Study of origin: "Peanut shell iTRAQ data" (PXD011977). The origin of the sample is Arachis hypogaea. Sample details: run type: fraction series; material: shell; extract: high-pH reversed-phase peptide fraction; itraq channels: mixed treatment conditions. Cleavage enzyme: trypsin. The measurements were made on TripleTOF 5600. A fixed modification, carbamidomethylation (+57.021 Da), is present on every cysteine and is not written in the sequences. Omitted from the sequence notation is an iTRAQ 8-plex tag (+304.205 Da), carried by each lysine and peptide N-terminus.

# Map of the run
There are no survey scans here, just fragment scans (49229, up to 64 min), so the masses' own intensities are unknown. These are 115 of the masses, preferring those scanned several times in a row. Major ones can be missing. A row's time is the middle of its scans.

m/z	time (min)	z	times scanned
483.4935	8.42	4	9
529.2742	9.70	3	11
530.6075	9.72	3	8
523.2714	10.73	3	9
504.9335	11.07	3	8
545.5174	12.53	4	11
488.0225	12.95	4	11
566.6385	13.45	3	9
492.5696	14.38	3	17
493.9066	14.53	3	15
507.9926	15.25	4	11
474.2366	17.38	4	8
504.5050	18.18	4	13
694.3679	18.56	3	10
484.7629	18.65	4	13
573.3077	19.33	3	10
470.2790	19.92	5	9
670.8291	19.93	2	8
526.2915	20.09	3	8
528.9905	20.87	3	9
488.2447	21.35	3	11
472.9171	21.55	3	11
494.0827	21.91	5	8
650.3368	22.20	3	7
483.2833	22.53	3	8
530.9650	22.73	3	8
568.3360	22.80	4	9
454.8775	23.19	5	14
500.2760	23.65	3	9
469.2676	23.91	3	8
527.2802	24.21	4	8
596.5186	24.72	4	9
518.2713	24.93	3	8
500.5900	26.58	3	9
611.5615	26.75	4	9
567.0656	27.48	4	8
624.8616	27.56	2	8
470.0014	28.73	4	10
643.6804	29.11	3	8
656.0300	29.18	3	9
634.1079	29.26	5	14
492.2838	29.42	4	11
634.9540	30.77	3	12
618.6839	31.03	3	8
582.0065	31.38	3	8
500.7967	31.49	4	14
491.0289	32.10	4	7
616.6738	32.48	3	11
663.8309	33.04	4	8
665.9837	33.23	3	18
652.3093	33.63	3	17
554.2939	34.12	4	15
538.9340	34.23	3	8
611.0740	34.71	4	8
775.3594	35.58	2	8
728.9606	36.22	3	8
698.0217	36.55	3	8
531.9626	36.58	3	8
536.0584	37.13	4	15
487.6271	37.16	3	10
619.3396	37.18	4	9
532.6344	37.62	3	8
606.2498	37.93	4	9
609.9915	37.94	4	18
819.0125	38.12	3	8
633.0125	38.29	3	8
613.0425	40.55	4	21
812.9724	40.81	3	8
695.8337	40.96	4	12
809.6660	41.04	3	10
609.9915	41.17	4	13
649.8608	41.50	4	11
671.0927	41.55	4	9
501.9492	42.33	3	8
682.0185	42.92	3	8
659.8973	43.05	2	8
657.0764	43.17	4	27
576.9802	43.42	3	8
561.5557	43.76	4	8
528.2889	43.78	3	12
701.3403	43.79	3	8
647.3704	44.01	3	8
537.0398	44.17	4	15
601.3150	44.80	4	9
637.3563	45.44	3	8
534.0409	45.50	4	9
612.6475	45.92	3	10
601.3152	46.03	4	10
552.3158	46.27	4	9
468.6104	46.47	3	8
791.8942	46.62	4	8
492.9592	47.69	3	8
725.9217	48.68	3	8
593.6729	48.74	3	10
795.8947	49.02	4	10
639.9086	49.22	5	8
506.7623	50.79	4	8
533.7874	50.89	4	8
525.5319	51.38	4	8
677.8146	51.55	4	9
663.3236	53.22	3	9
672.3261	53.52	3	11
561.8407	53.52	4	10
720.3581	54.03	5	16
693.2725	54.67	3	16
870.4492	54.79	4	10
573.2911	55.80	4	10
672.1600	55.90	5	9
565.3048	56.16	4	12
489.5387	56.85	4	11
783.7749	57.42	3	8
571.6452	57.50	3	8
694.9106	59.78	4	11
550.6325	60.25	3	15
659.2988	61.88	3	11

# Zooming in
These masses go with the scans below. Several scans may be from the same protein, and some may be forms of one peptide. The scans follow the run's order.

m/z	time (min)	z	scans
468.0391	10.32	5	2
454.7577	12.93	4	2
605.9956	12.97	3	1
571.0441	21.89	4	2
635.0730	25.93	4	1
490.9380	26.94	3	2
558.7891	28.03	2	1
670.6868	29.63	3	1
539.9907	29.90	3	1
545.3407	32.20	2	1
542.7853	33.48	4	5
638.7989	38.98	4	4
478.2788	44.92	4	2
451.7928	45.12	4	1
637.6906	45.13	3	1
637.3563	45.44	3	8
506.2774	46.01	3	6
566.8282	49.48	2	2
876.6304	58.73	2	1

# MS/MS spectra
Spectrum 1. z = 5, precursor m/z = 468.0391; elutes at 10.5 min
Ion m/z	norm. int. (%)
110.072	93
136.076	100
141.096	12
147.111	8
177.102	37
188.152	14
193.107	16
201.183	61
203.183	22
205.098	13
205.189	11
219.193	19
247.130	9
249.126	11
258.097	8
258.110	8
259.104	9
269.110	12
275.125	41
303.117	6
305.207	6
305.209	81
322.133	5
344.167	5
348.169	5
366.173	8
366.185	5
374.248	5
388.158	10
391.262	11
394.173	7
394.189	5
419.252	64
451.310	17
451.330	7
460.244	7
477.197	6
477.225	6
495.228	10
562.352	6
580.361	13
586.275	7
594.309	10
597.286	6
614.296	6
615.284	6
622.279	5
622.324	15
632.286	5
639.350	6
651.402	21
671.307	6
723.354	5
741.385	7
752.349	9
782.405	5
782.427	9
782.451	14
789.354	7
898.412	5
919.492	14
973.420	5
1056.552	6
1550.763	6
Likeliest peptide: NYGFEEVHHHMAEK (confident, 99%)
Peak annotations: 451.31 is y1+ +K; 580.36 is y2+ +E; 651.40 is y3+ +A; 782.43 is y4+ +M; 919.49 is y5+ +H; 460.24 is y5++; 1056.55 is y6+ +H; 1550.76 is y10+; 419.25 is b1+ +N; 639.35 is b3+ +YG; 586.28 is b12+++; 562.35 is y2-H2O+; 622.32 is b3-NH3+; 898.41 is b5-NH3+; 632.29 is b8-NH3++; 391.26 is a1+; 177.10 is GF-CO internal; 205.10 is GF internal; 247.13 is HH-CO internal; 269.11 is HM internal; 275.13 is HH internal; 348.17 is EVH-H2O internal; 366.17 is EVH internal; 477.20 is HHMA internal; 110.07 is imm(H); 136.08 is imm(Y); 305.21 is tag ion

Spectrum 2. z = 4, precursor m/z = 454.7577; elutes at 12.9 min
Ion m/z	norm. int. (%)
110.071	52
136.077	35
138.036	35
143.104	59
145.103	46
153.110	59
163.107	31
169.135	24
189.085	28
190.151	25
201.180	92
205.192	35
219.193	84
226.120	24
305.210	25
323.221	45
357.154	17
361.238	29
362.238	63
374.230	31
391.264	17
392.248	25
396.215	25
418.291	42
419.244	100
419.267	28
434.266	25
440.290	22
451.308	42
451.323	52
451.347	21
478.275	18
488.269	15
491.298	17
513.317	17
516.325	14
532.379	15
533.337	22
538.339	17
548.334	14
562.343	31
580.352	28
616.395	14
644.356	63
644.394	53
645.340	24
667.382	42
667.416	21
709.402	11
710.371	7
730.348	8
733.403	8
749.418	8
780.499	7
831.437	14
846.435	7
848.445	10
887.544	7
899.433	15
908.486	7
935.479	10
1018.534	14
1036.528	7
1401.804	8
Likeliest peptide: GGPQFGSTISEK (confident, 99%)
Peak annotations: 451.32 is y1+ +K; 580.35 is y2+ +E; 667.38 is y3+ +S; 780.50 is y4+ +I; 362.24 is b1+ +G; 419.27 is b2+ +G; 516.33 is b3+ +P; 644.36 is b4+ +Q; 848.45 is b6+ +FG; 935.48 is b7+ +S; 1036.53 is b8+ +T; 562.34 is y2-H2O+; 831.44 is b6-NH3+; 1018.53 is b8-H2O+; 391.26 is a2+; 305.21 is tag ion

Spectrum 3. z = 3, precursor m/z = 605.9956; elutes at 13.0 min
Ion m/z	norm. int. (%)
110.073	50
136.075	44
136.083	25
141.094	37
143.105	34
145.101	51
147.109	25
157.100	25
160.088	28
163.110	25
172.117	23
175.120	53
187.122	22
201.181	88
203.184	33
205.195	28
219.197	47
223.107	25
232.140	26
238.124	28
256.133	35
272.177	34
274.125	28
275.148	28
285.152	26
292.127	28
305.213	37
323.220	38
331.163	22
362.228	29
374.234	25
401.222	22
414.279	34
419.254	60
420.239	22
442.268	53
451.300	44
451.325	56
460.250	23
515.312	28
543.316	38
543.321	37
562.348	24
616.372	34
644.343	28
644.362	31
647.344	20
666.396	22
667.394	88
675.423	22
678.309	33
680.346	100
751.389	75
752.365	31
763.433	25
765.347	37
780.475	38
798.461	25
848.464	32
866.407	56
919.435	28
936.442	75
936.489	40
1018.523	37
The same neutral mass as scan 2, in a different charge state and at about the same time. The peaks in common include that scan's b1+, b4+, b6+, y1+ and y3+.
Likeliest peptide: GGPQFGSTISEK (confident, 99%)
Peak annotations: 451.33 is y1+ +K; 667.39 is y3+ +SE; 780.48 is y4+ +I; 362.23 is b1+ +G; 419.25 is b2+ +G; 644.36 is b4+ +PQ; 848.46 is b6+ +FG; 562.35 is y2-H2O+; 763.43 is y4-NH3+; 1018.52 is b8-H2O+; 616.37 is a4+; 305.21 is tag ion

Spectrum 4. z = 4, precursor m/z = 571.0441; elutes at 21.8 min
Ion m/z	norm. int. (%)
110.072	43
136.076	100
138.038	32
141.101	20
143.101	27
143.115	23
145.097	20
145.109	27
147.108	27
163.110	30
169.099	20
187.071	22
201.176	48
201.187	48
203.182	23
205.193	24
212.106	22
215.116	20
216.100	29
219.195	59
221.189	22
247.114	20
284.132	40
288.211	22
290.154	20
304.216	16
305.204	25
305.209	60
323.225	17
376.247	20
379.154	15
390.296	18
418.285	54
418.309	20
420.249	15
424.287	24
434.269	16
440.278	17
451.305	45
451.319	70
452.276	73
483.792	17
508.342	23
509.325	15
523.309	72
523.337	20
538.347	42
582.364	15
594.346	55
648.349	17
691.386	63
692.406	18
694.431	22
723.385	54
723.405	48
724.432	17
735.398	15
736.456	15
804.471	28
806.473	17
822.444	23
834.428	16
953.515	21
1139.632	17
Likeliest peptide: FAAEVSQYQTQGESK (confident, 99%)
Peak annotations: 451.32 is y1+ +K; 538.35 is y2+ +S; 724.43 is y4+ +GE; 953.52 is y6+ +TQ; 452.28 is b1+ +F; 523.31 is b2+ +A; 594.35 is b3+ +A; 723.41 is b4+ +E; 822.44 is b5+ +V; 834.43 is y5-H2O+; 804.47 is b5-H2O+; 424.29 is a1+; 379.15 is SQY internal; 136.08 is imm(Y); 305.21 is tag ion

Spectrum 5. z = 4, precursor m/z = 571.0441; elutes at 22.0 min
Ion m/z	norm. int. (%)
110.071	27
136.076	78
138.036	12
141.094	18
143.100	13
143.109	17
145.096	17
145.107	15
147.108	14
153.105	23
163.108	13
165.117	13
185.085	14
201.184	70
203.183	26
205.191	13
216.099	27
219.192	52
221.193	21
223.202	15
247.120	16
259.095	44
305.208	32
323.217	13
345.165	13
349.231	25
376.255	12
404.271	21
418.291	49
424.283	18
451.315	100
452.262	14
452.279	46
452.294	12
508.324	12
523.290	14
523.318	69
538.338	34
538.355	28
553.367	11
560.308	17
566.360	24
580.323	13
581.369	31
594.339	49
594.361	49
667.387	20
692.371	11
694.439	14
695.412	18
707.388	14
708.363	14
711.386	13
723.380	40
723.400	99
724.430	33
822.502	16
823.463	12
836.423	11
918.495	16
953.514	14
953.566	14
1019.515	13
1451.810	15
The same precursor as scan 4 and at about the same time. Shared peaks include scan 4's b1+, b2+, b4+, y1+, y2+, y4+ and y6+.
Likeliest peptide: FAAEVSQYQTQGESK (confident, 99%)
Peak annotations: 451.32 is y1+ +K; 538.36 is y2+ +S; 667.39 is y3+ +E; 724.43 is y4+ +G; 953.51 is y6+ +TQ; 452.28 is b1+ +F; 523.32 is b2+ +A; 594.36 is b3+ +A; 723.40 is b4+ +E; 707.39 is y4-NH3+; 1019.52 is b7-H2O+; 424.28 is a1+; 566.36 is a3+; 695.41 is a4+; 136.08 is imm(Y); 305.21 is tag ion

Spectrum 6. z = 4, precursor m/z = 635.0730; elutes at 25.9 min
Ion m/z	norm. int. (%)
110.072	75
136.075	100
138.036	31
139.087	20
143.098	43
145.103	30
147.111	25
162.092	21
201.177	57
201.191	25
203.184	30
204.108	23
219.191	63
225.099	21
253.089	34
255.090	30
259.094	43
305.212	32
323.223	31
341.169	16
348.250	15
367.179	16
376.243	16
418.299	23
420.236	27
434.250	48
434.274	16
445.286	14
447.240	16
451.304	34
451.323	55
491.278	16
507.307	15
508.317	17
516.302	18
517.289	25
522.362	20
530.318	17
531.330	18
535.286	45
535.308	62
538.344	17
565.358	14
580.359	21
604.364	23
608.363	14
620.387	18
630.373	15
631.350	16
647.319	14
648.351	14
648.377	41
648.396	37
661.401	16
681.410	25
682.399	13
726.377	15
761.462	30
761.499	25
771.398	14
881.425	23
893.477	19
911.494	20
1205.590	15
Likeliest peptide: ETLIYLSHLDHDDTEK (confident, 99%)
Peak annotations: 451.32 is y1+ +K; 580.36 is y2+ +E; 681.41 is y3+ +T; 911.49 is y5+ +DD; 434.25 is b1+ +E; 535.31 is b2+ +T; 648.40 is b3+ +L; 761.46 is b4+ +I; 631.35 is b8++; 893.48 is y5-H2O+; 447.24 is y5-H2O++; 517.29 is b2-H2O+; 630.37 is b3-H2O+; 507.31 is a2+; 620.39 is a3+; 110.07 is imm(H); 136.08 is imm(Y); 305.21 is tag ion

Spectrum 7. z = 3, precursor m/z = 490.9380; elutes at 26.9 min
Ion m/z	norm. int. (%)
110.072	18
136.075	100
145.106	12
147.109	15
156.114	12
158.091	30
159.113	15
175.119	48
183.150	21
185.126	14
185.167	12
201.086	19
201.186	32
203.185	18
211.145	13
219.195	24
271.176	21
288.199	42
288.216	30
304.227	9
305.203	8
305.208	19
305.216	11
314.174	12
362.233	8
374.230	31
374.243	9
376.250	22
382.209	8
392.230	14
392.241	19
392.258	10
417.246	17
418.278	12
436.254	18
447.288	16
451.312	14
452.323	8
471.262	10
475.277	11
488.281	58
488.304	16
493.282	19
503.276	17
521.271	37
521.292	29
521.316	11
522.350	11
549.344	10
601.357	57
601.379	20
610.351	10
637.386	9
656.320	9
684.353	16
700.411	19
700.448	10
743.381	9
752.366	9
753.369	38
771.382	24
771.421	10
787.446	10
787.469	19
Likeliest peptide: SEYSVIAELR (confident, 99%)
Peak annotations: 175.12 is y1+ +R; 288.20 is y2+ +L; 417.25 is y3+ +E; 488.28 is y4+ +A; 601.36 is y5+ +I; 700.45 is y6+ +V; 787.47 is y7+ +S; 392.24 is b1+ +S; 521.29 is b2+ +E; 684.35 is b3+ +Y; 771.38 is b4+ +S; 158.09 is y1-NH3+; 271.18 is y2-NH3+; 471.26 is y4-NH3+; 503.28 is b2-H2O+; 753.37 is b4-H2O+; 493.28 is a2+; 743.38 is a4+; 185.13 is IA internal; 201.09 is AE internal; 314.17 is IAE internal; 136.08 is imm(Y); 305.22 is tag ion

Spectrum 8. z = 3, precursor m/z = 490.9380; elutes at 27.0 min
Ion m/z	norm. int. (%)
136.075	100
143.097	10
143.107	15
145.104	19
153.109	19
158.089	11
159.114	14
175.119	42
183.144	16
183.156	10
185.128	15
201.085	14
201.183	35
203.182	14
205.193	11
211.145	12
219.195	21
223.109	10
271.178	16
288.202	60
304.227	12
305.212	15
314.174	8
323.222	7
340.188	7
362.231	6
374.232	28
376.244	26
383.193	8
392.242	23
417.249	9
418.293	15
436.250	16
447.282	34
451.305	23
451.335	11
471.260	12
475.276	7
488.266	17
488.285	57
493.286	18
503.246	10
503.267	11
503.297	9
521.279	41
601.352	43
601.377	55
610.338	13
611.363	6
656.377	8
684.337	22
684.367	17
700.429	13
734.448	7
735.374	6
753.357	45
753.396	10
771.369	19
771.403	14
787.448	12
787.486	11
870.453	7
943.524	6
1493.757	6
The same precursor as scan 7 and at about the same time. Shared peaks include that scan's b2+, b3+, b4+, y1+, y2+, y3+, y4+ and y7+.
Likeliest peptide: SEYSVIAELR (confident, 99%)
Peak annotations: 175.12 is y1+ +R; 288.20 is y2+ +L; 417.25 is y3+ +E; 488.29 is y4+ +A; 601.38 is y5+ +I; 700.43 is y6+ +V; 787.49 is y7+ +S; 392.24 is b1+ +S; 521.28 is b2+ +E; 684.34 is b3+ +Y; 771.37 is b4+ +S; 870.45 is b5+ +V; 158.09 is y1-NH3+; 271.18 is y2-NH3+; 471.26 is y4-NH3+; 503.27 is b2-H2O+; 753.36 is b4-H2O+; 493.29 is a2+; 656.38 is a3+; 185.13 is IA internal; 201.09 is AE internal; 314.17 is IAE internal; 136.08 is imm(Y); 305.21 is tag ion

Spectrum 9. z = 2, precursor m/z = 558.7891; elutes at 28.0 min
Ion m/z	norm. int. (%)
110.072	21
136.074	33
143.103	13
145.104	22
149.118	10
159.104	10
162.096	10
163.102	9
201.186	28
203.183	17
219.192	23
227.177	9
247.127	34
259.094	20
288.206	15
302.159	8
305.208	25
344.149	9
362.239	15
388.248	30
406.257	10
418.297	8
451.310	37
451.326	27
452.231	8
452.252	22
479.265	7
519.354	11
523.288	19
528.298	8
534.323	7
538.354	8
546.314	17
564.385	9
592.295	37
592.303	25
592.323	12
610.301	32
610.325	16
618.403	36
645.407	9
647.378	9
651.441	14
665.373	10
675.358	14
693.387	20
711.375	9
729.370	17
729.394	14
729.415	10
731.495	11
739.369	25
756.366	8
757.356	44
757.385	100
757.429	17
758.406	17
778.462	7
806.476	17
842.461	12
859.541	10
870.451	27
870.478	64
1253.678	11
Likeliest peptide: M(ox)ASFILD (confident, 99%)
Peak annotations: 247.13 is y2+ +LD; 665.37 is y6+; 452.25 is b1+ +M(ox); 523.29 is b2+ +A; 610.33 is b3+ +S; 757.39 is b4+ +F; 870.48 is b5+ +I; 592.30 is b3-H2O+; 693.39 is b4-CH4SO+; 739.37 is b4-H2O+; 806.48 is b5-CH4SO+; 729.39 is a4+

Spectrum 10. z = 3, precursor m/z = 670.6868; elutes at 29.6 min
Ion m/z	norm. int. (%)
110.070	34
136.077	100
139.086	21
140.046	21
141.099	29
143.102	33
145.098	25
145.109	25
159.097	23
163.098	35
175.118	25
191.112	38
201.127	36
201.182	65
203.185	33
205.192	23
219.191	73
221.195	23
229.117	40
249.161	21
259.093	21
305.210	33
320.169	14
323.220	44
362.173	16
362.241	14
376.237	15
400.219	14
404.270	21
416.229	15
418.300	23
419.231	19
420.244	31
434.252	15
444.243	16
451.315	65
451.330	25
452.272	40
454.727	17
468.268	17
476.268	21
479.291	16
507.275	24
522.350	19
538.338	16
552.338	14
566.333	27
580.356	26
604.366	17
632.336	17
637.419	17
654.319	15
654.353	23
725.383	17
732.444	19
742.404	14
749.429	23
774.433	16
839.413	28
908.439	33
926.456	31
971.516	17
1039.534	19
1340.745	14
Likeliest peptide: FSDANSLYELDK (confident, 99%)
Peak annotations: 451.32 is y1+ +K; 566.33 is y2+ +D; 971.52 is y5+ +YEL; 452.27 is b1+ +F; 654.35 is b3+ +SD; 725.38 is b4+ +A; 839.41 is b5+ +N; 926.46 is b6+ +S; 1039.53 is b7+ +L; 908.44 is b6-H2O+; 136.08 is imm(Y); 305.21 is tag ion

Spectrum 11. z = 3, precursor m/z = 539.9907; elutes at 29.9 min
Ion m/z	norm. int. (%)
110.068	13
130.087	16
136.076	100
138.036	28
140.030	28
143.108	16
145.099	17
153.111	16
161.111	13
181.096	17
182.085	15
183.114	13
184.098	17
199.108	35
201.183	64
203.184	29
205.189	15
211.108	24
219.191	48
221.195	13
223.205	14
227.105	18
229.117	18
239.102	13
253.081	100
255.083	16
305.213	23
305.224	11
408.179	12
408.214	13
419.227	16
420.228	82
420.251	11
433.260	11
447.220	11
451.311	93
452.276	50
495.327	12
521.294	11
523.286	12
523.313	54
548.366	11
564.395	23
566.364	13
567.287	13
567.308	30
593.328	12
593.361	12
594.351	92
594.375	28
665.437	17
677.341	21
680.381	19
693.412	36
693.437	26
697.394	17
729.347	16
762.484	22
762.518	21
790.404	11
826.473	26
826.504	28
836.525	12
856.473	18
Likeliest peptide: FAAVYPTLK (confident, 99%)
Peak annotations: 451.31 is y1+ +K; 564.40 is y2+ +L; 665.44 is y3+ +T; 762.48 is y4+ +P; 452.28 is b1+ +F; 523.31 is b2+ +A; 594.35 is b3+ +A; 693.41 is b4+ +V; 856.47 is b5+ +Y; 495.33 is a2+; 566.36 is a3+; 136.08 is imm(Y); 305.21 is tag ion

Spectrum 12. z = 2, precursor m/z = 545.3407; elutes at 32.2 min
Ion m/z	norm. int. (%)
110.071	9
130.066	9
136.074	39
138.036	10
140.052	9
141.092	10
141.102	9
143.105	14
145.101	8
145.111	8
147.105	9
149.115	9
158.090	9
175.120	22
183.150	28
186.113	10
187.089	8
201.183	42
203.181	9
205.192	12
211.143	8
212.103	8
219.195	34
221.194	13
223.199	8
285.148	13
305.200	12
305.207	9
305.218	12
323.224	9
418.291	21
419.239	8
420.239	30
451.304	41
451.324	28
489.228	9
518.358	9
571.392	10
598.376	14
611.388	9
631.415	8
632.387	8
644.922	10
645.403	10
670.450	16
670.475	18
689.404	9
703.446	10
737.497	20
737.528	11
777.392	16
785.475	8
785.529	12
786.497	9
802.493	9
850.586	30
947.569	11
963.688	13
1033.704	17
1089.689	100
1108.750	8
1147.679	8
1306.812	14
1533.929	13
Likeliest peptide: DVLGLLR (fairly confident, 90%)
Peak annotations: 175.12 is y1+ +R; 571.39 is y5+; 670.45 is y6+ +V; 420.24 is b1+ +D; 632.39 is b3+ +VL; 689.40 is b4+ +G; 802.49 is b5+ +L; 158.09 is y1-NH3+; 1089.69 is precursor+; 305.21 is tag ion

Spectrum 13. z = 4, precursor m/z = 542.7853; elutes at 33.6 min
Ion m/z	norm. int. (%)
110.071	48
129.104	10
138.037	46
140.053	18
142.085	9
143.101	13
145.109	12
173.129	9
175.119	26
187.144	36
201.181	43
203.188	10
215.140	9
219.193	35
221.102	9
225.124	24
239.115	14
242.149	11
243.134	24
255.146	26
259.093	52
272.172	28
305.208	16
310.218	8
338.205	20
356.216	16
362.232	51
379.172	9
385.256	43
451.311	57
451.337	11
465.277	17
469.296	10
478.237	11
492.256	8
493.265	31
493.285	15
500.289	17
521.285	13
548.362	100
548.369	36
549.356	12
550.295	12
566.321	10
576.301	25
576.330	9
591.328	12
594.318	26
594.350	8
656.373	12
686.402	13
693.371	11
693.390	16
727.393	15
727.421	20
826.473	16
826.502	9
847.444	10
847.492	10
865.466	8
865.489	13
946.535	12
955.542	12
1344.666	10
Likeliest peptide: SQAMVLAASNSDHTK (tentative, 60%); else GMRAVYYALDDTGK (doubtful, 5%)
Peak annotations, taking the likeliest candidate: 451.31 is y1+ +K; 550.30 is y13+++; 591.33 is b3+ +SQA; 110.07 is imm(H); 305.21 is tag ion

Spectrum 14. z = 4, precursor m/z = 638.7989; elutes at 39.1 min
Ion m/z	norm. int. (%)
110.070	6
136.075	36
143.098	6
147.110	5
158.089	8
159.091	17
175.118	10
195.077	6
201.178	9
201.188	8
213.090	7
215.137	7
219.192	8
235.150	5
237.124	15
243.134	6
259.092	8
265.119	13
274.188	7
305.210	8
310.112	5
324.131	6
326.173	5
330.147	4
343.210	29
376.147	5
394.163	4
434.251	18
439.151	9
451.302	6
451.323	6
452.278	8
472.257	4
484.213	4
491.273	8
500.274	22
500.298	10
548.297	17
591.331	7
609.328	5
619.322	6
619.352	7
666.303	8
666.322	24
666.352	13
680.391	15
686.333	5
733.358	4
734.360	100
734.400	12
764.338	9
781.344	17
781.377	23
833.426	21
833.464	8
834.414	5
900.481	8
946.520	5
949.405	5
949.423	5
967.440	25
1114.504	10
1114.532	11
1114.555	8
Likeliest peptide: EGGADVIETYVFWN(deam)GHEPAR (confident, 99%)
Peak annotations: 175.12 is y1+ +R; 343.21 is y3+ +PA; 472.26 is y4+ +E; 609.33 is y5+ +H; 666.32 is y6+ +G; 781.34 is y7+ +N(deam); 967.44 is y8+ +W; 484.21 is y8++; 1114.50 is y9+ +F; 434.25 is b1+ +E; 491.27 is b2+ +G; 548.30 is b3+ +G; 619.32 is b4+ +A; 734.36 is b5+ +D; 833.43 is b6+ +V; 946.52 is b7+ +I; 158.09 is y1-NH3+; 326.17 is y3-NH3+; 764.34 is y7-NH3+; 949.42 is y8-H2O+; 591.33 is a4+; 215.14 is IE-CO internal; 237.12 is TY-CO internal; 243.13 is IE internal; 265.12 is TY internal; 310.11 is N(deam)GH internal; 324.13 is GHE internal; 376.15 is ETY-H2O internal; 394.16 is ETY internal; 439.15 is N(deam)GHE internal; 110.07 is imm(H); 136.08 is imm(Y); 159.09 is imm(W); 305.21 is tag ion

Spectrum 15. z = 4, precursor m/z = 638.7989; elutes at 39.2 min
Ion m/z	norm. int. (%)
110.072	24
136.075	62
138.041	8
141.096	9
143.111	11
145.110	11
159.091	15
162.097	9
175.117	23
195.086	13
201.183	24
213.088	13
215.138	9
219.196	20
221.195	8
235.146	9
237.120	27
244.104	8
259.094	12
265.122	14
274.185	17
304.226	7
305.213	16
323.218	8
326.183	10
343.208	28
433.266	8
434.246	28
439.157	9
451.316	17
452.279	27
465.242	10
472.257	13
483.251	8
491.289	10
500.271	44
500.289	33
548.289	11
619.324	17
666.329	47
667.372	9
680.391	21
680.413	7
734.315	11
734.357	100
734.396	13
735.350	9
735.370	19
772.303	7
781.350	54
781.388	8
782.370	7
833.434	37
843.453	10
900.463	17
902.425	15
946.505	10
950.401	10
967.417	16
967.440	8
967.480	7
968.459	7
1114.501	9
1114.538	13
Same precursor as scan 14 and at about the same time. Shared peaks include that scan's b7+, y1+, y3+, y4+, y6+, y7+, y8+ and y9+.
Likeliest peptide: EGGADVIETYVFWN(deam)GHEPAR (confident, 99%)
Peak annotations: 175.12 is y1+ +R; 343.21 is y3+ +PA; 472.26 is y4+ +E; 666.33 is y6+ +GH; 781.35 is y7+ +N(deam); 967.44 is y8+ +W; 1114.50 is y9+ +F; 434.25 is b1+ +E; 491.29 is b2+ +G; 548.29 is b3+ +G; 619.32 is b4+ +A; 734.36 is b5+ +D; 833.43 is b6+ +V; 946.51 is b7+ +I; 326.18 is y3-NH3+; 950.40 is y8-NH3+; 195.09 is GH internal; 237.12 is TY-CO internal; 265.12 is TY internal; 439.16 is N(deam)GHE internal; 110.07 is imm(H); 136.08 is imm(Y); 159.09 is imm(W); 305.21 is tag ion; 735.35 is b5+ 13C; 735.37 is b5+ 13C; 968.46 is y8+ 13C

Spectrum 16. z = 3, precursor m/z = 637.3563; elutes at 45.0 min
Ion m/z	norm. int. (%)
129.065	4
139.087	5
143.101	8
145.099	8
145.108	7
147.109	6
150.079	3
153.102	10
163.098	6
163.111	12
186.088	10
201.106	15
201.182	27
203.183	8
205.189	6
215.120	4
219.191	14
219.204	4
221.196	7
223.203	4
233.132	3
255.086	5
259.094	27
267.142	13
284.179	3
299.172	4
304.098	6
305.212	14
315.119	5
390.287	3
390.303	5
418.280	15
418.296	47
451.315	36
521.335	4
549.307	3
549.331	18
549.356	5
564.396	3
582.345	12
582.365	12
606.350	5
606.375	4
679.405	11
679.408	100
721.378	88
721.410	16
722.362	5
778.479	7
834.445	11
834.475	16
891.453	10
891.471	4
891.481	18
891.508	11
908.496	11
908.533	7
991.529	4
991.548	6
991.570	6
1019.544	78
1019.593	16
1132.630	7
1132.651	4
Likeliest peptide: LMGDLGQIVPMK (confident, 99%)
Peak annotations: 451.32 is y1+ +K; 582.37 is y2+ +M; 679.41 is y3+ +P; 778.48 is y4+ +V; 1019.59 is y6+ +QI; 418.30 is b1+ +L; 549.33 is b2+ +M; 606.35 is b3+ +G; 721.38 is b4+ +D; 834.48 is b5+ +L; 891.48 is b6+ +G; 1019.54 is b7+ +Q; 1132.63 is b8+ +I; 390.30 is a1+; 521.34 is a2+; 991.55 is a7+; 186.09 is GQ internal; 299.17 is LGQ internal; 304.10 is MGD internal; 305.21 is tag ion

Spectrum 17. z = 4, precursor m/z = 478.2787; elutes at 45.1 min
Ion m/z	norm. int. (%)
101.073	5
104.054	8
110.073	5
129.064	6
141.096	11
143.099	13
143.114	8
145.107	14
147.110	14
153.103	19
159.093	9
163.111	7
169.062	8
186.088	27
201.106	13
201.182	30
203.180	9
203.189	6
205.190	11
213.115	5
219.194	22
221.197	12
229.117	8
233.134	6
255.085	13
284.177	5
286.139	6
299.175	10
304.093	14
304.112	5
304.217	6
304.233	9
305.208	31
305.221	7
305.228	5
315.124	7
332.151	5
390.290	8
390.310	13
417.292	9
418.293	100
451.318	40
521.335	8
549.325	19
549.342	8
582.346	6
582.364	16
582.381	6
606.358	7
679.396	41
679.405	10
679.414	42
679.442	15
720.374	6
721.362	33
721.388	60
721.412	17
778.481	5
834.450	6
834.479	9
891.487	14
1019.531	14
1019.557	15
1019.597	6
The same neutral mass as scan 16, at another charge and at about the same time. The peaks in common include scan 16's b5+, b6+, b7+, y1+, y2+, y3+, y4+ and y6+.
Likeliest peptide: LMGDLGQIVPMK (confident, 99%)
Peak annotations: 451.32 is y1+ +K; 582.36 is y2+ +M; 679.41 is y3+ +P; 778.48 is y4+ +V; 1019.60 is y6+ +QI; 418.29 is b1+ +L; 549.34 is b2+ +M; 606.36 is b3+ +G; 721.39 is b4+ +D; 834.48 is b5+ +L; 891.49 is b6+ +G; 1019.56 is b7+ +Q; 390.31 is a1+; 521.34 is a2+; 286.14 is GDL internal; 299.18 is LGQ internal; 304.09 is MGD internal; 101.07 is imm(Q); 104.05 is imm(M); 305.21 is tag ion

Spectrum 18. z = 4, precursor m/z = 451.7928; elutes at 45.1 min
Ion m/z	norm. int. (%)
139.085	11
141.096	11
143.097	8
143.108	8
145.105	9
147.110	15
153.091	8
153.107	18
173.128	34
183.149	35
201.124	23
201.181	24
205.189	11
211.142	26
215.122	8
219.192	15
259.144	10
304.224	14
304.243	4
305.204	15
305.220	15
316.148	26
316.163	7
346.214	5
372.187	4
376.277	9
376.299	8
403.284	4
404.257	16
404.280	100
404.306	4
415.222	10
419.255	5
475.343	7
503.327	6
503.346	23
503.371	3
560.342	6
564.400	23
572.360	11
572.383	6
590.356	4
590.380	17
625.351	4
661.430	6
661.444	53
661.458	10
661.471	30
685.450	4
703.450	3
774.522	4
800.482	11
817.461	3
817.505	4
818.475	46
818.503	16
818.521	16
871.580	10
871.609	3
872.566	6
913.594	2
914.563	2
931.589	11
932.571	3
Likeliest peptide: VVSLDIPLPLK with an M+2 precursor (confident, 99%)
Peak annotations: 564.40 is y2+ +LK; 661.46 is y3+ +P; 774.52 is y4+ +L; 871.58 is y5+ +P; 404.28 is b1+ +V; 503.35 is b2+ +V; 590.38 is b3+ +S; 703.45 is b4+ +L; 818.50 is b5+ +D; 931.59 is b6+ +I; 572.36 is b3-H2O+; 685.45 is b4-H2O+; 800.48 is b5-H2O+; 913.59 is b6-H2O+; 376.28 is a1+; 475.34 is a2+; 316.15 is SLD internal; 415.22 is VSLD internal

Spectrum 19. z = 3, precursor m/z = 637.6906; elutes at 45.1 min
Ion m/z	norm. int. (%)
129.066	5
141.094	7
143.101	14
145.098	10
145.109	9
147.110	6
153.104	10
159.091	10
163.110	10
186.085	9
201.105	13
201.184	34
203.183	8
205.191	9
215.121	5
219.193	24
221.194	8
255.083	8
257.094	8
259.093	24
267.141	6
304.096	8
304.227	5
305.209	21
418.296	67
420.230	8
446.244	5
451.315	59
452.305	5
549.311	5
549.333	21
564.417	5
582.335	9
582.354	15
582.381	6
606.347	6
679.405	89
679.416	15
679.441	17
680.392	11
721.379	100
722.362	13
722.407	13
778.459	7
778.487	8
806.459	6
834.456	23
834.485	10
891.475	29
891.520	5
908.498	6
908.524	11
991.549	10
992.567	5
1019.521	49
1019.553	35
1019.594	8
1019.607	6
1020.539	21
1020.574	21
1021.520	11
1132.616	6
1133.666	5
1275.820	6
Likeliest peptide: LMGDLGQIVPMK with an M+1 precursor (fairly confident, 90%)
Peak annotations: 451.32 is y1+ +K; 582.35 is y2+ +M; 679.42 is y3+ +P; 778.49 is y4+ +V; 1019.61 is y6+ +QI; 418.30 is b1+ +L; 549.33 is b2+ +M; 606.35 is b3+ +G; 721.38 is b4+ +D; 834.46 is b5+ +L; 891.48 is b6+ +G; 1019.55 is b7+ +Q; 1132.62 is b8+ +I; 806.46 is a5+; 991.55 is a7+; 304.10 is MGD internal; 305.21 is tag ion; 992.57 is a7+ 13C

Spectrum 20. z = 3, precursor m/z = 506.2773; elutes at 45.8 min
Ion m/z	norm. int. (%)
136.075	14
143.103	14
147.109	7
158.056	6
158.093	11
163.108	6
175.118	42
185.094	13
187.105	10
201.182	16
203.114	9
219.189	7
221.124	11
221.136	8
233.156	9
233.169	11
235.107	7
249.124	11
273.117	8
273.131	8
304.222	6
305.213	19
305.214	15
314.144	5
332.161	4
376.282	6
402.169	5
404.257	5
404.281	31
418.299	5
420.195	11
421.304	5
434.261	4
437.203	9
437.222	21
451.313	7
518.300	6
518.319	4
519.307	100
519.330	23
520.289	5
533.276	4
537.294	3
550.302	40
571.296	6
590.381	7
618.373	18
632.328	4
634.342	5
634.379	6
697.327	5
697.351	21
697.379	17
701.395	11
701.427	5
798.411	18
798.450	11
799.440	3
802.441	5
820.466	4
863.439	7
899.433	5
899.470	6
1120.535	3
Likeliest peptide: VDVTTFLFDR (confident, 99%)
Peak annotations: 175.12 is y1+ +R; 437.22 is y3+ +FD; 550.30 is y4+ +L; 697.38 is y5+ +F; 798.41 is y6+ +T; 899.47 is y7+ +T; 404.28 is b1+ +V; 519.31 is b2+ +D; 618.37 is b3+ +V; 820.47 is b5+ +TT; 158.09 is y1-NH3+; 273.12 is y2-NH3+; 420.20 is y3-NH3+; 533.28 is y4-NH3+; 701.43 is b4-H2O+; 802.44 is b5-H2O+; 376.28 is a1+; 590.38 is a3+; 221.12 is TF-CO internal; 249.12 is TF internal; 305.21 is tag ion

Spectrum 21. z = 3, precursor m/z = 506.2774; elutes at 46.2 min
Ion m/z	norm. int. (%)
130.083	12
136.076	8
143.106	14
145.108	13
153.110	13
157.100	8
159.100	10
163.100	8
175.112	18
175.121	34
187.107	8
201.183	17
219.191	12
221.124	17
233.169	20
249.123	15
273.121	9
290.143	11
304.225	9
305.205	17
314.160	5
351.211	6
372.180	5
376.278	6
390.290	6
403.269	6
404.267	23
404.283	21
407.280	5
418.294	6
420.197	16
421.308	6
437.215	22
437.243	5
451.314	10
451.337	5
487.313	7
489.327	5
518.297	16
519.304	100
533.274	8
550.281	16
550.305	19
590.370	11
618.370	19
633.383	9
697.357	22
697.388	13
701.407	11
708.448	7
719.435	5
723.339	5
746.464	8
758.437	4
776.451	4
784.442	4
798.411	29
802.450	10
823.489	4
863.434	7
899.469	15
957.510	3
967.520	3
Same precursor as scan 20 and at about the same time. The peaks in common include scan 20's b1+, b2+, b3+, y1+, y3+, y4+, y6+ and y7+.
Likeliest peptide: VDVTTFLFDR (confident, 99%)
Peak annotations: 175.12 is y1+ +R; 290.14 is y2+ +D; 437.22 is y3+ +F; 550.31 is y4+ +L; 697.36 is y5+ +F; 798.41 is y6+ +T; 899.47 is y7+ +T; 404.28 is b1+ +V; 519.30 is b2+ +D; 618.37 is b3+ +V; 719.44 is b4+ +T; 967.52 is b6+ +TF; 273.12 is y2-NH3+; 420.20 is y3-NH3+; 533.27 is y4-NH3+; 701.41 is b4-H2O+; 802.45 is b5-H2O+; 376.28 is a1+; 590.37 is a3+; 221.12 is TF-CO internal; 249.12 is TF internal

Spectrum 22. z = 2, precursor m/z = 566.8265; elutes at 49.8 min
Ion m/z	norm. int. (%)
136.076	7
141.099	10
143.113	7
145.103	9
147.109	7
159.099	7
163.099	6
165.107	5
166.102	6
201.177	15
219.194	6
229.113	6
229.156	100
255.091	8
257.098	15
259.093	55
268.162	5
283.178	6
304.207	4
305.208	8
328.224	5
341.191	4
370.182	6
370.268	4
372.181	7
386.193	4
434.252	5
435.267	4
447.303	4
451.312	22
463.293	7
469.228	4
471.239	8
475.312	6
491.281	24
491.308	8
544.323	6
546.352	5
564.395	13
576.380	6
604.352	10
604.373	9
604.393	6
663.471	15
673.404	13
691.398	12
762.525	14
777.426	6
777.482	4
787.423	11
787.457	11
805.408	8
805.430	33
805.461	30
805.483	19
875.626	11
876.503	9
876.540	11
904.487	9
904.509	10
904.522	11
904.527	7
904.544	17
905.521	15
Likeliest peptide: WLSNVPL (leaning, 75%)
Peak annotations: 229.16 is y2+ +PL; 328.22 is y3+ +V; 491.28 is b1+ +W; 604.37 is b2+ +L; 691.40 is b3+ +S; 805.46 is b4+ +N; 904.52 is b5+ +V; 673.40 is b3-H2O+; 787.46 is b4-H2O+; 463.29 is a1+; 576.38 is a2+; 876.54 is a5+; 305.21 is tag ion

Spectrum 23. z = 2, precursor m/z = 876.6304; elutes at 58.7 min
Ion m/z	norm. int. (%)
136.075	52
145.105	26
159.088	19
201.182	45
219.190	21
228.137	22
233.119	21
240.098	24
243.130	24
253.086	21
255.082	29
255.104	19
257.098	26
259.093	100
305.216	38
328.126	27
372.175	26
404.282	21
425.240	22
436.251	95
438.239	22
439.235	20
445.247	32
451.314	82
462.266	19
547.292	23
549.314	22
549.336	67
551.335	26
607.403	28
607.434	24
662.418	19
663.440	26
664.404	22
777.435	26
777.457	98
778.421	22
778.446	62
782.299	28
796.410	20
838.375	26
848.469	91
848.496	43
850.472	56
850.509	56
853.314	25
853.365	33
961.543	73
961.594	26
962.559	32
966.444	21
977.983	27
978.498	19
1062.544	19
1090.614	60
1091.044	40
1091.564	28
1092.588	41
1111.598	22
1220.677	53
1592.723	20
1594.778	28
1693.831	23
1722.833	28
Likeliest peptide: unknown

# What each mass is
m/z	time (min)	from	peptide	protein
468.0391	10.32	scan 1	NYGFEEVHHHMAEK	NAD-dependent epimerase/dehydratase domain-containing protein (A0A445AFH3)
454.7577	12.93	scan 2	GGPQFGSTISEK	NAD-dependent epimerase/dehydratase domain-containing protein (A0A445AFH3)
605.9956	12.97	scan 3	GGPQFGSTISEK	NAD-dependent epimerase/dehydratase domain-containing protein (A0A445AFH3)
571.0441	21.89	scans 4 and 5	FAAEVSQYQTQGESK	Acyl-coenzyme A oxidase (A0A445DZS7)
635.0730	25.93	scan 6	ETLIYLSHLDHDDTEK	methionine--tRNA ligase (A0A445E2D4)
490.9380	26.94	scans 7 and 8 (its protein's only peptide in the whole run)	SEYSVIAELR	Protein FAM91A1 (A0A445DKT4) (rests on one peptide)
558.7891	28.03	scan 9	M(ox)ASFILD	Alpha/beta hydrolase fold-3 domain-containing protein (A0A444Z7K0)
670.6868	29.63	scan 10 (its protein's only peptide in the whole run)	FSDANSLYELDK	PRONE domain-containing protein (A0A445EJ20) (rests on one peptide)
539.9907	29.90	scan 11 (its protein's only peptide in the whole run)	FAAVYPTLK	Transmembrane protein (A0A444YCL1) (rests on one peptide)
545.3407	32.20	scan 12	DVLGLLR	Acyl-coenzyme A oxidase (A0A445DZS7)
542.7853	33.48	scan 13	SQAMVLAASNSDHTK (uncertain)	methionine--tRNA ligase (A0A445E2D4), if the peptide is right
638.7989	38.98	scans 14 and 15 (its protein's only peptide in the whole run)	EGGADVIETYVFWN(deam)GHEPAR	Beta-galactosidase (A0A445AAT1) (rests on one peptide)
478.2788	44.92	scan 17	LMGDLGQIVPMK	NAD-dependent epimerase/dehydratase domain-containing protein (A0A445AFH3)
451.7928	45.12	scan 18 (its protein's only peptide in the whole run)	VVSLDIPLPLK with an M+2 precursor	Protein FAM91A1 (A0A445DKT4) (rests on one peptide)
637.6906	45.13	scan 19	LMGDLGQIVPMK with an M+1 precursor	NAD-dependent epimerase/dehydratase domain-containing protein (A0A445AFH3)
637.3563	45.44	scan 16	LMGDLGQIVPMK	NAD-dependent epimerase/dehydratase domain-containing protein (A0A445AFH3)
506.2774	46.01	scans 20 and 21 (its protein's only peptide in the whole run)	VDVTTFLFDR	Agglutinin (A0A6B9VCJ7) (rests on one peptide)
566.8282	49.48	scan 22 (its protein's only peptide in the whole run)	WLSNVPL (uncertain)	Serine carboxypeptidase-like (A0A445EC50), if the peptide is right (rests on one peptide)
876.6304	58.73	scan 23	unknown	-

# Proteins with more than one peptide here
- Scans 1, 2, 3, 16, 17 and 19: 3 peptides of NAD-dependent epimerase/dehydratase domain-containing protein (Ahy_B02g058827, A0A445AFH3). These scans cover residues 106-117, 148-161 and 379-390 of its 397 residues.
- Scans 4, 5 and 12: 2 peptides of Acyl-coenzyme A oxidase (Ahy_A03g015158, A0A445DZS7). These scans cover residues 544-558 and 599-605 of its 680 residues.
- Scans 7, 8 and 18: 2 peptides of Protein FAM91A1 (Ahy_A04g021560, A0A445DKT4). These scans cover residues 482-491 and 690-700 of its 970 residues.